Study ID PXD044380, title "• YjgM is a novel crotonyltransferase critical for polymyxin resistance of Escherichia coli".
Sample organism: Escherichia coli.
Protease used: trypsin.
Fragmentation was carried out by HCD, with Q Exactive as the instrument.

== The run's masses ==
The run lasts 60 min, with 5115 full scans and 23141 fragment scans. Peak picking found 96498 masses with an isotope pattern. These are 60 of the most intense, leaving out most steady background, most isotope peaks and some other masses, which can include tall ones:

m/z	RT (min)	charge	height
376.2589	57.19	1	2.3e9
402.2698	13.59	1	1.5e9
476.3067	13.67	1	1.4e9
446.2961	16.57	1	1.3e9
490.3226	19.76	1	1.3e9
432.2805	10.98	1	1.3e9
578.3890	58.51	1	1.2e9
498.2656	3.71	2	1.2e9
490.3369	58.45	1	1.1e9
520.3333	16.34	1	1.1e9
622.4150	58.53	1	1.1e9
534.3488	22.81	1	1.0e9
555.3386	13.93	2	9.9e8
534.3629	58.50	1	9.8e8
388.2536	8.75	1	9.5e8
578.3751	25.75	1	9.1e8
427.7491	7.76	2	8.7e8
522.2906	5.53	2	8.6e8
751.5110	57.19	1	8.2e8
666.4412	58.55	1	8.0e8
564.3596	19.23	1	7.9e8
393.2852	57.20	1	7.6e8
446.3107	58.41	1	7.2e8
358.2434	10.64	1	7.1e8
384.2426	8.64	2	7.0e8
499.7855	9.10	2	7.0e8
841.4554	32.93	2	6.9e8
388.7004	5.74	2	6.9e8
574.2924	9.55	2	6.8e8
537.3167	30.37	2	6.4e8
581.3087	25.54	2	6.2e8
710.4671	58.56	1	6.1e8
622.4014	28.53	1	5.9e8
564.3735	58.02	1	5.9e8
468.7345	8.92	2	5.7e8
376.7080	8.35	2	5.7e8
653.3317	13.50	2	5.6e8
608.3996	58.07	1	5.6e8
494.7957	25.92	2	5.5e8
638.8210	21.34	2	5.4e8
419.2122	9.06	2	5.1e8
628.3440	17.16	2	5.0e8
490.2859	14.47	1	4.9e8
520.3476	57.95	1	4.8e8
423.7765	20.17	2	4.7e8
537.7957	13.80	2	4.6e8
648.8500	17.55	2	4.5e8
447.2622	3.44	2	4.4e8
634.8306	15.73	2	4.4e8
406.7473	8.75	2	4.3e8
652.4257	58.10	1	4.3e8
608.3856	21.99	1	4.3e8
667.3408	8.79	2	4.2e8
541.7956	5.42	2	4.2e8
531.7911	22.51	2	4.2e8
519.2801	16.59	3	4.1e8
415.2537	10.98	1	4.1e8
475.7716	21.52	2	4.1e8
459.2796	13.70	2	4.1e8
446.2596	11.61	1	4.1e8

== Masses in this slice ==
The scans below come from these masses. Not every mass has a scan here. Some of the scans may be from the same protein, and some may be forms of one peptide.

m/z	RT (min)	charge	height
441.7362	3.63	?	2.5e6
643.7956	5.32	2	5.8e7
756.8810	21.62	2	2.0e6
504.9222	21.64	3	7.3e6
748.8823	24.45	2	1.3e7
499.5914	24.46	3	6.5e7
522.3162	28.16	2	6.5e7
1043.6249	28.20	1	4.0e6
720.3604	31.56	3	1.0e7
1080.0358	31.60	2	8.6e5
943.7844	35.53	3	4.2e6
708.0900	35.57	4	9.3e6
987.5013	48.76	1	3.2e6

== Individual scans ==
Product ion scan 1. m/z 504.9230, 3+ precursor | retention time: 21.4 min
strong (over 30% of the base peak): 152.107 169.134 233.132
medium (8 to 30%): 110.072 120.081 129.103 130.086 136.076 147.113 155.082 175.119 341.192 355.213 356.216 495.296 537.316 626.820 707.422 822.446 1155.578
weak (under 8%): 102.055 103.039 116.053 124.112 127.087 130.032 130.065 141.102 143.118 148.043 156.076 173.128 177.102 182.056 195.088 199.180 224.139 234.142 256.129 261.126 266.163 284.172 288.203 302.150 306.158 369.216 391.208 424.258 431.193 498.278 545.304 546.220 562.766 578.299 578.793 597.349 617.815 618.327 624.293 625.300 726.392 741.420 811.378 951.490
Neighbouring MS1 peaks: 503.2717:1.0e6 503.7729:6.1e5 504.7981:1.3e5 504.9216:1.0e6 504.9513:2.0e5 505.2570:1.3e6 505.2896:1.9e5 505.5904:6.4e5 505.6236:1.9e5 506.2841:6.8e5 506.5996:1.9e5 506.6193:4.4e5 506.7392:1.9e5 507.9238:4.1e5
Peptide call: M[+15.9949]IPGFEDGIK[+68.0262]GHK (confidence 99%)
Assignments: 233.132 [a2], 120.081 [immonium F], 110.072 [immonium H], 626.820 [y11^2], 129.103 [y1-H2O], 537.316 [y4], 147.113 [y1], 707.422 [y6], 341.192 [y3], 130.086 [y1-NH3], 822.446 [y7], 1155.578 [y10], 951.490 [y8], 302.150 [internal-PGF], 431.193 [internal-PGFE], 284.172 [y2], 424.258 [internal-GIK[+68.0262]G], 261.126 [b2], 546.220 [internal-PGFED], 102.055 [immonium E], 617.815 [y11-H2O^2], 578.299 [y10^2], 266.163 [y2-H2O], 391.208 [internal-K[+68.0262]GH]

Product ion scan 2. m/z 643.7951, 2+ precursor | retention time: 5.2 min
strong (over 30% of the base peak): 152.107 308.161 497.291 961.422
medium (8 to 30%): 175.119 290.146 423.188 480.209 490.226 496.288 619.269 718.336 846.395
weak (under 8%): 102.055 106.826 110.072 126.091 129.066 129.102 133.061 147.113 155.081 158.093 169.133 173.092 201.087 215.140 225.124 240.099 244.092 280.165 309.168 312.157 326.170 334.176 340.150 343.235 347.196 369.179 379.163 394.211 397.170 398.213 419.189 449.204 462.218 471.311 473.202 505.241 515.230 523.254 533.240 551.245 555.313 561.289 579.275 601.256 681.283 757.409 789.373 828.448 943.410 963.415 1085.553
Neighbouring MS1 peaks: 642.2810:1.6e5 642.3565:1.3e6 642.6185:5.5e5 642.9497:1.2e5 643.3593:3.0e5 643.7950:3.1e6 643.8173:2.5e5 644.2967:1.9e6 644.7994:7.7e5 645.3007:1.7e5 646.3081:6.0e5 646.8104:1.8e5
Peptide call: EK[+68.0262]DGAVEAEDR (confidence 99%)
Assignments: 961.422 [y9], 308.161 [b2-H2O], 846.395 [y8], 619.269 [y5], 718.336 [y6], 480.209 [b4-H2O], 175.119 [y1], 490.226 [y4], 423.188 [b3-H2O], 290.146 [y2], 789.373 [y7], 551.245 [b5-H2O], 326.170 [b2], 102.055 [a1], 201.087 [internal-EA], 601.256 [y5-H2O], 173.092 [internal-EA-CO], 419.189 [y3], 244.092 [internal-DGA], 943.410 [y9-H2O], 312.157 [internal-K[+68.0262]D], 369.179 [internal-K[+68.0262]DG], 473.202 [y4-NH3], 129.066 [internal-GA], 579.275 [y10^2], 158.093 [y1-NH3]

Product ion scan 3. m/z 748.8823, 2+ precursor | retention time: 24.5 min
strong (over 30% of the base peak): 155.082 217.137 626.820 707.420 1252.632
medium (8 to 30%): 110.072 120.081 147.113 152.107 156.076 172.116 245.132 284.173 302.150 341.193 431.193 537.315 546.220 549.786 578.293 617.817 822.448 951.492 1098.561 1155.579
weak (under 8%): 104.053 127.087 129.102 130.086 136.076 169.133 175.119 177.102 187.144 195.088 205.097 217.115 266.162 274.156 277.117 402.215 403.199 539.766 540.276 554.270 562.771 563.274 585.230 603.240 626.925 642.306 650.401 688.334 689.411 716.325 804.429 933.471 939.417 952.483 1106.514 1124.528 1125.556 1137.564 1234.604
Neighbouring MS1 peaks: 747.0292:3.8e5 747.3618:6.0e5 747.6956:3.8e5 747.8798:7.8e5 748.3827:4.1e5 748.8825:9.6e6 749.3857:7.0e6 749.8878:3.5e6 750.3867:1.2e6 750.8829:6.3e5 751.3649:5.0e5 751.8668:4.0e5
Compared with scan 1, this peptide measures about 16.00 Da lighter. The peaks in common include that scan's y3, y4, y6, y7, y8, y10, y10^2 and y11^2. Moved by the same mass: that scan's b2 to 245.132.
Peptide call: MIPGFEDGIK[+68.0262]GHK (confidence 99%)
Assignments: 626.820 [y11^2], 217.137 [a2], 155.082 [internal-PG], 707.420 [y6], 1252.632 [y11], 822.448 [y7], 1155.579 [y10], 951.492 [y8], 537.315 [y4], 302.150 [internal-PGF], 546.220 [internal-PGFED], 617.817 [y11-H2O^2], 341.193 [y3], 431.193 [internal-PGFE], 120.081 [immonium F], 110.072 [immonium H], 578.293 [y10^2], 245.132 [b2], 147.113 [y1], 1098.561 [y9], 549.786 [y9^2], 284.173 [y2], 104.053 [immonium M], 195.088 [internal-GH], 127.087 [internal-PG-CO], 933.471 [y8-H2O], 130.086 [y1-NH3], 129.102 [y1-H2O], 277.117 [internal-FE], 603.240 [internal-PGFEDG], 1137.564 [y10-H2O], 177.102 [internal-GF-CO], 205.097 [internal-GF], 804.429 [y7-H2O], 650.401 [y5], 266.162 [y2-H2O]

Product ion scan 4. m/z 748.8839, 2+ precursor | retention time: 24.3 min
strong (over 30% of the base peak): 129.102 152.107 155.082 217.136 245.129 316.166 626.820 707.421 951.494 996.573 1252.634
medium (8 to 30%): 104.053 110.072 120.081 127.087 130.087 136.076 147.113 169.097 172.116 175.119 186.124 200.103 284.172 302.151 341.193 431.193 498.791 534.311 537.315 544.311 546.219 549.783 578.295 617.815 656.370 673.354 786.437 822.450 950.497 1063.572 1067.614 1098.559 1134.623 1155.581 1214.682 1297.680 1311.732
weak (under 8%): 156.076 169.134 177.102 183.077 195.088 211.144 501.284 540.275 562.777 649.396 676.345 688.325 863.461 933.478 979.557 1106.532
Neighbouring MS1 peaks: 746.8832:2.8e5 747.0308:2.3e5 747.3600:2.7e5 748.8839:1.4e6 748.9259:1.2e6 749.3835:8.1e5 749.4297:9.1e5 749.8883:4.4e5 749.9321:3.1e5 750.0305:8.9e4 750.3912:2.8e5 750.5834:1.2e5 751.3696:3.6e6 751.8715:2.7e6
Same precursor as scan 3 and at about the same time. Shared peaks include scan 3's y7, y8, y9, y9^2, y10, y10^2, y11 and y11^2.
Peptide call: MIPGFEDGIK[+68.0262]GHK (confidence 99%)
Assignments: 626.820 [y11^2], 217.136 [a2], 129.102 [y1-H2O], 245.129 [b2], 155.082 [internal-PG], 707.421 [y6], 1252.634 [y11], 951.494 [y8], 120.081 [immonium F], 1155.581 [y10], 822.450 [y7], 110.072 [immonium H], 546.219 [internal-PGFED], 341.193 [y3], 537.315 [y4], 302.151 [internal-PGF], 431.193 [internal-PGFE], 617.815 [y11-H2O^2], 147.113 [y1], 1098.559 [y9], 578.295 [y10^2], 130.087 [y1-NH3], 104.053 [immonium M], 549.783 [y9^2], 127.087 [internal-PG-CO], 284.172 [y2], 933.478 [y8-H2O], 195.088 [internal-GH], 211.144 [internal-IP]

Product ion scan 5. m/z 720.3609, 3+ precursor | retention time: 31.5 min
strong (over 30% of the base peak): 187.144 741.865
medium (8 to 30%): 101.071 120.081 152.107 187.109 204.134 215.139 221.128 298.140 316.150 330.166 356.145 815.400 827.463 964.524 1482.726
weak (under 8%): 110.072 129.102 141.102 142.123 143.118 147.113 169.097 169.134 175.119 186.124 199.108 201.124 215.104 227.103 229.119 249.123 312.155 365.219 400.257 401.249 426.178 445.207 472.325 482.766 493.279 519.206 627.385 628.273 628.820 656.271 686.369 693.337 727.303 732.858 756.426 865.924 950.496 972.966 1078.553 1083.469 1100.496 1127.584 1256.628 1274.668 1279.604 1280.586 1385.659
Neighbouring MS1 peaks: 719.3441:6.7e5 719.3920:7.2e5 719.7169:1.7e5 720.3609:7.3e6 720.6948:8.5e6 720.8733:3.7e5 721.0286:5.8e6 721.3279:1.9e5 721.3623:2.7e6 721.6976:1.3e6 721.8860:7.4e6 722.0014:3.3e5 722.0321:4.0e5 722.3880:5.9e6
Peptide call: TIDVTFPEEYHAENLK[+68.0262]GK (confidence 90%)
Assignments: 187.144 [a2], 741.865 [y12^2], 330.166 [b3], 215.139 [b2], 298.140 [internal-DVT-H2O], 1482.726 [y12], 187.109 [y2-NH3], 204.134 [y2], 316.150 [internal-DVT], 120.081 [immonium F], 221.128 [internal-TF-CO], 964.524 [y8], 827.463 [y7], 356.145 [internal-PEE], 815.400 [y13^2], 215.104 [internal-DV], 400.257 [y3], 227.103 [internal-PE], 1127.584 [y9], 756.426 [y6], 129.102 [y1-H2O], 865.924 [y14^2], 627.385 [y5], 249.123 [internal-TF], 186.124 [y2-H2O], 656.271 [internal-PEEYH], 110.072 [immonium H], 147.113 [y1], 199.108 [internal-PE-CO], 482.766 [y8^2], 972.966 [y16^2], 519.206 [internal-PEEY], 727.303 [internal-PEEYHA], 201.124 [internal-VT], 1256.628 [y10], 732.858 [y12-H2O^2], 229.119 [internal-ID], 628.820 [y10^2], 693.337 [y11^2], 1385.659 [y11], 312.155 [b3-H2O]

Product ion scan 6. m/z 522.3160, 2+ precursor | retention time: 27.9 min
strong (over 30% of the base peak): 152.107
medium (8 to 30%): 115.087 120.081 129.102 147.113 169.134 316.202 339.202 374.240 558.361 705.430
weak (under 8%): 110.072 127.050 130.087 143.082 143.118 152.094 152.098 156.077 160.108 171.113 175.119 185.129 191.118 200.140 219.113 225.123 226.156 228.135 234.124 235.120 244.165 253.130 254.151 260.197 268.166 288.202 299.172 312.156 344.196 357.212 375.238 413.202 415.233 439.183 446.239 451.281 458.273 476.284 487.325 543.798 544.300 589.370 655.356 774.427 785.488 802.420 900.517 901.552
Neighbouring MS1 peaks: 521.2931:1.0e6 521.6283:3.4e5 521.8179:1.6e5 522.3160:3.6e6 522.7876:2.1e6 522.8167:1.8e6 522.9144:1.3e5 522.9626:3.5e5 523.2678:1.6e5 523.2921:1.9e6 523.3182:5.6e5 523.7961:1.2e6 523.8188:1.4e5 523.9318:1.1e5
Peptide call: AAK[+68.0262]FAINLK (confidence 99%)
Assignments: 705.430 [y6], 339.202 [b3], 558.361 [y5], 147.113 [y1], 374.240 [y3], 115.087 [a2], 120.081 [immonium F], 129.102 [y1-H2O], 487.325 [y4], 415.233 [internal-AK[+68.0262]F], 130.087 [y1-NH3], 299.172 [internal-AIN], 143.082 [b2], 451.281 [y7^2], 901.552 [y7], 446.239 [internal-FAIN], 244.165 [y4^2], 357.212 [y3-NH3], 260.197 [y2]

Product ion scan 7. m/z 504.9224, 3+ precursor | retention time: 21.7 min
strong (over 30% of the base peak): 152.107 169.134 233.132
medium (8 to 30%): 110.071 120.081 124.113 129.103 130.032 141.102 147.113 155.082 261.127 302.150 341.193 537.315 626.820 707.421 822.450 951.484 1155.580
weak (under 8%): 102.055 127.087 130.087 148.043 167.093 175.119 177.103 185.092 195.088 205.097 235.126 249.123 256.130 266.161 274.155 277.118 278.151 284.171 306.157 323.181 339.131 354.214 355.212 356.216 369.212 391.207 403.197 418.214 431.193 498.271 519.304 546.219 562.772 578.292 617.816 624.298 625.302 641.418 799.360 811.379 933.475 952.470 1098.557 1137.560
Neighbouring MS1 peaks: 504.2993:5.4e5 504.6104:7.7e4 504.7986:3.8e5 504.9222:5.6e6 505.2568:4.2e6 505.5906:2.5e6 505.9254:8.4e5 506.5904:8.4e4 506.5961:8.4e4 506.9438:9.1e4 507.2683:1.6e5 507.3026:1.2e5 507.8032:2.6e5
The same precursor as scan 1 and at about the same time. The peaks in common include that scan's y3, y4, y6, y7, y8, y10, y10^2 and y11^2.
Peptide call: M[+15.9949]IPGFEDGIK[+68.0262]GHK (confidence 99%)
Assignments: 233.132 [a2], 155.082 [internal-PG], 626.820 [y11^2], 120.081 [immonium F], 537.315 [y4], 707.421 [y6], 341.193 [y3], 822.450 [y7], 1155.580 [y10], 302.150 [internal-PGF], 951.484 [y8], 129.103 [y1-H2O], 147.113 [y1], 110.071 [immonium H], 261.127 [b2], 431.193 [internal-PGFE], 546.219 [internal-PGFED], 1098.557 [y9], 127.087 [internal-PG-CO], 284.171 [y2], 195.088 [internal-GH], 617.816 [y11-H2O^2], 177.103 [internal-GF-CO], 130.087 [y1-NH3], 418.214 [y11^3], 102.055 [immonium E], 933.475 [y8-H2O], 578.292 [y10^2], 266.161 [y2-H2O], 1137.560 [y10-H2O], 205.097 [internal-GF], 498.271 [b5-CH4SO], 277.118 [internal-FE], 519.304 [y4-H2O], 354.214 [y6^2], 249.123 [internal-FE-CO], 391.207 [internal-K[+68.0262]GH], 799.360 [b8-CH4SO], 323.181 [y3-H2O], 167.093 [internal-GH-CO]

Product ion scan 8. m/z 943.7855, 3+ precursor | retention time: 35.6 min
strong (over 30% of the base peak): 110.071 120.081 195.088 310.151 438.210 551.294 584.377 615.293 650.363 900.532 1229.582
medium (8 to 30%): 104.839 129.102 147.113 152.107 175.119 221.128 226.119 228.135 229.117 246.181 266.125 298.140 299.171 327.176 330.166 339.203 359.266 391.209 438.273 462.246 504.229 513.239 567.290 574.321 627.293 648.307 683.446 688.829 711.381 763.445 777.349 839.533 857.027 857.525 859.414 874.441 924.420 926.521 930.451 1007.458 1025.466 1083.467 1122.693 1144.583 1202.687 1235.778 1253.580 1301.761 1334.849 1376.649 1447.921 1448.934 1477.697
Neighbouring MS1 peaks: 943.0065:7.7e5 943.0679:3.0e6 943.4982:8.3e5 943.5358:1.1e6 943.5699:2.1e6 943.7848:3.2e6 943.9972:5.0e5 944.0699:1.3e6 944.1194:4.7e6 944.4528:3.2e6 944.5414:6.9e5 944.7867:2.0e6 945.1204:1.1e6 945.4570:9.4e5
Peptide call: GHK[+68.0262]AGEEFTIDVTFPEEYHAENLK (confidence 99%)
Assignments: 1229.582 [y10], 120.081 [immonium F], 615.293 [y10^2], 110.071 [immonium H], 195.088 [b2], 391.209 [b3], 147.113 [y1], 924.420 [b8], 1007.458 [b9-H2O], 777.349 [b7], 513.239 [b9^2], 1025.466 [b9], 1253.580 [b11], 711.381 [y6], 574.321 [y5], 129.102 [y1-H2O], 1477.697 [y12], 462.246 [b4], 627.293 [b11^2], 1376.649 [y11], 504.229 [b9-H2O^2], 330.166 [internal-TID], 648.307 [b6], 688.829 [y11^2], 874.441 [y7]

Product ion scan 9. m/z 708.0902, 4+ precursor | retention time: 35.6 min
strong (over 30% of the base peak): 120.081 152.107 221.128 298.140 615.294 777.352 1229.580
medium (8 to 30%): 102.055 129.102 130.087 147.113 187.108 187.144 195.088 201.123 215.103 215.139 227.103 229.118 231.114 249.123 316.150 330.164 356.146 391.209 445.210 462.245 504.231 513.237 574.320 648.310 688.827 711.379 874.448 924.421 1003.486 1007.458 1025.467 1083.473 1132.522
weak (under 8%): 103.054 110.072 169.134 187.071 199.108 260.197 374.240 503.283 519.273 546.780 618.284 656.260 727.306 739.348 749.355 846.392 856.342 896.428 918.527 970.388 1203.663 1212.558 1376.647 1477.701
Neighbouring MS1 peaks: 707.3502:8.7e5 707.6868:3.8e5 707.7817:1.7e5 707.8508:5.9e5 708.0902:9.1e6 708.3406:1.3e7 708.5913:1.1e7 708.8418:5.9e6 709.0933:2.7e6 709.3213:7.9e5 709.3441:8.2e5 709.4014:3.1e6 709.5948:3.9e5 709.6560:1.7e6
Same neutral mass as scan 8, in a different charge state and at about the same time. Shared peaks include that scan's y5, y6, y7, y10, y10^2, y11, y11^2 and y12.
Peptide call: GHK[+68.0262]AGEEFTIDVTFPEEYHAENLK (confidence 99%)
Assignments: 615.294 [y10^2], 120.081 [immonium F], 1229.580 [y10], 221.128 [internal-FT-CO], 777.352 [b7], 298.140 [internal-DVT-H2O], 688.827 [y11^2], 187.144 [internal-TI-CO], 391.209 [b3], 316.150 [internal-DVT], 1007.458 [b9-H2O], 187.108 [internal-DV-CO], 215.103 [internal-DV], 924.421 [b8], 711.379 [y6], 147.113 [y1], 648.310 [b6], 1025.467 [b9], 249.123 [internal-FT], 195.088 [b2], 513.237 [b9^2], 462.245 [b4], 330.164 [internal-TID], 574.320 [y5], 231.114 [internal-FT-H2O], 227.103 [internal-PE], 102.055 [immonium E], 1003.486 [y8], 874.448 [y7], 356.146 [internal-PEE], 229.118 [internal-ID], 504.231 [b9-H2O^2], 215.139 [internal-TI], 201.123 [internal-VT], 129.102 [y1-H2O], 1132.522 [y9], 130.087 [y1-NH3], 739.348 [y12^2], 187.071 [internal-GE], 1376.647 [y11], 110.072 [immonium H], 260.197 [y2], 503.283 [y4], 1477.701 [y12], 199.108 [internal-PE-CO], 727.306 [internal-PEEYHA], 846.392 [y14^2], 749.355 [a7], 618.284 [b11-H2O^2], 374.240 [y3], 1212.558 [y10-NH3], 896.428 [a8]

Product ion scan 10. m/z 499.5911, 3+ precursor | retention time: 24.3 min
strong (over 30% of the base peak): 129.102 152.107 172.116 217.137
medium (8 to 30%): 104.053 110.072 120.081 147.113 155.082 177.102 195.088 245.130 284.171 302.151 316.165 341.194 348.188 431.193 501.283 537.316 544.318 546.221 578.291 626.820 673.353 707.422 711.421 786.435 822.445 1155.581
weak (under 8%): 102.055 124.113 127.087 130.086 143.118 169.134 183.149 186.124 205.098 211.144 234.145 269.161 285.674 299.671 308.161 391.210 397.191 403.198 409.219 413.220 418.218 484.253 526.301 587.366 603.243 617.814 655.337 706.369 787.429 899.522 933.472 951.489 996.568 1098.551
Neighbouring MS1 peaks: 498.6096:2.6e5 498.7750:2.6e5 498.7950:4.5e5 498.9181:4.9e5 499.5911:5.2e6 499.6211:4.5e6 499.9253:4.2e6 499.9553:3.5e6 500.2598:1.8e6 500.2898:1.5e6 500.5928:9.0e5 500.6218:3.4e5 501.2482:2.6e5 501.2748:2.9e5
The same neutral mass as scan 3, in a different charge state and at about the same time. The peaks in common include scan 3's y4, y6, y7, y8, y9, y10, y10^2 and y11^2.
Peptide call: MIPGFEDGIK[+68.0262]GHK (confidence 99%)
Assignments: 217.137 [a2], 129.102 [y1-H2O], 537.316 [y4], 155.082 [internal-PG], 120.081 [immonium F], 626.820 [y11^2], 104.053 [immonium M], 245.130 [b2], 341.194 [y3], 822.445 [y7], 147.113 [y1], 707.422 [y6], 1155.581 [y10], 110.072 [immonium H], 177.102 [internal-GF-CO], 431.193 [internal-PGFE], 284.171 [y2], 546.221 [internal-PGFED], 195.088 [internal-GH], 302.151 [internal-PGF], 578.291 [y10^2], 130.086 [y1-NH3], 951.489 [y8], 183.149 [internal-IP-CO], 418.218 [y11^3], 211.144 [internal-IP], 127.087 [internal-PG-CO], 102.055 [immonium E], 205.098 [internal-GF], 1098.551 [y9], 617.814 [y11-H2O^2], 603.243 [internal-PGFEDG], 391.210 [internal-K[+68.0262]GH], 933.472 [y8-H2O], 269.161 [y4^2]

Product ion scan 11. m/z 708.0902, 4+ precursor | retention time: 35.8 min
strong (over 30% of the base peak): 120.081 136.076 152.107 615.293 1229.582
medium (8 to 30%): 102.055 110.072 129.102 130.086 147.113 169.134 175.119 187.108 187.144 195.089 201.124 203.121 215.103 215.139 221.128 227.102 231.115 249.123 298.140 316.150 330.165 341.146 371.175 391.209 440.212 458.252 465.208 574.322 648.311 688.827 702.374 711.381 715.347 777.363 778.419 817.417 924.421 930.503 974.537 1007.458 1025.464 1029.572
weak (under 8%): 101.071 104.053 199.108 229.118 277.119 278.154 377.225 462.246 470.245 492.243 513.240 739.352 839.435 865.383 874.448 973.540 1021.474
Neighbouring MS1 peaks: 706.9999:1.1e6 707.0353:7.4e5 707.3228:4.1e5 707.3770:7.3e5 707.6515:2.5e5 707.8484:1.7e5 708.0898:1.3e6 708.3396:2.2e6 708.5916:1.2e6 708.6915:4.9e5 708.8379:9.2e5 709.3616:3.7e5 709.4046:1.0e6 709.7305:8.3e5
Same precursor as scan 9 and at about the same time. Shared peaks include scan 9's y1, y5, y6, y7, y10, y10^2, y11^2 and y12^2.
Peptide call: GHK[+68.0262]AGEEFTIDVTFPEEYHAENLK (confidence 99%)
Assignments: 120.081 [immonium F], 615.293 [y10^2], 136.076 [immonium Y], 1229.582 [y10], 221.128 [internal-FT-CO], 110.072 [immonium H], 187.144 [internal-TI-CO], 249.123 [internal-FT], 129.102 [y1-H2O], 147.113 [y1], 231.115 [internal-FT-H2O], 316.150 [b6-NH3^2], 688.827 [y11^2], 391.209 [b3], 187.108 [internal-DV-CO], 1007.458 [b9-H2O], 215.139 [internal-TI], 102.055 [immonium E], 330.165 [internal-TID], 227.102 [internal-PE], 215.103 [internal-DV], 648.311 [b6], 924.421 [b8], 711.381 [y6], 574.322 [y5], 1025.464 [b9], 130.086 [y1-NH3], 201.124 [internal-VT], 195.089 [b2], 277.119 [internal-EF], 462.246 [b4], 199.108 [internal-PE-CO], 229.118 [internal-ID], 513.240 [b9^2], 739.352 [y12^2], 874.448 [y7]

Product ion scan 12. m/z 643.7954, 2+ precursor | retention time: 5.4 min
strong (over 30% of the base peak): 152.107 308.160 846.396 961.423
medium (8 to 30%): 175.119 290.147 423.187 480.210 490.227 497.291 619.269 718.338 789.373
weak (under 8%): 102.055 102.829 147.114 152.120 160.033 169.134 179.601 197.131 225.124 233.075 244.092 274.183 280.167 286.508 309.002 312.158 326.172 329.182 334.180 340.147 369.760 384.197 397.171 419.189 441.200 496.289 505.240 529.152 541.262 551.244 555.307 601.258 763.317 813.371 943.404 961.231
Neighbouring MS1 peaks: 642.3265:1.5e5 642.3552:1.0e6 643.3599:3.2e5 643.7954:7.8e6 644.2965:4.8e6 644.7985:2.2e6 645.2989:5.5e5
The same precursor as scan 2 and at about the same time. Recurring here: scan 2's y2, y3, y4, y5, y6, y7, y8 and y9.
Peptide call: EK[+68.0262]DGAVEAEDR (confidence 99%)
Assignments: 961.423 [y9], 308.160 [b2-H2O], 846.396 [y8], 619.269 [y5], 718.338 [y6], 480.210 [b4-H2O], 490.227 [y4], 175.119 [y1], 423.187 [b3-H2O], 290.147 [y2], 789.373 [y7], 326.172 [b2], 551.244 [b5-H2O], 102.055 [a1], 601.258 [y5-H2O], 419.189 [y3], 244.092 [internal-DGA], 312.158 [internal-K[+68.0262]D], 441.200 [b3]

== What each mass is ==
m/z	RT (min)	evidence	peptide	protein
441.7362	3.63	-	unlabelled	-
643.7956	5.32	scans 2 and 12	EK[+68.0262]DGAVEAEDR	tig
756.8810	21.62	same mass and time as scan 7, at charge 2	M[+15.9949]IPGFEDGIK[+68.0262]GHK	tig
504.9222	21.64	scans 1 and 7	M[+15.9949]IPGFEDGIK[+68.0262]GHK	tig
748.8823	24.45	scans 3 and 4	MIPGFEDGIK[+68.0262]GHK	tig
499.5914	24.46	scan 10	MIPGFEDGIK[+68.0262]GHK	tig
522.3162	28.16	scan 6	AAK[+68.0262]FAINLK	tig
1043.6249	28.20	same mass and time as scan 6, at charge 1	AAK[+68.0262]FAINLK	tig
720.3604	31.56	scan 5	TIDVTFPEEYHAENLK[+68.0262]GK	tig
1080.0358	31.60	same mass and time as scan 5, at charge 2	TIDVTFPEEYHAENLK[+68.0262]GK	tig
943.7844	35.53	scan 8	GHK[+68.0262]AGEEFTIDVTFPEEYHAENLK	tig
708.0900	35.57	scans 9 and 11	GHK[+68.0262]AGEEFTIDVTFPEEYHAENLK	tig
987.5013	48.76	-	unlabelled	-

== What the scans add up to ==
- Scans 1, 2, 3, 4, 5, 6, 7, 8, 9, 10, 11 and 12: 5 peptides of Trigger factor (tig, P0A851). These scans cover residues 153-163 and 194-238 of its 432 residues.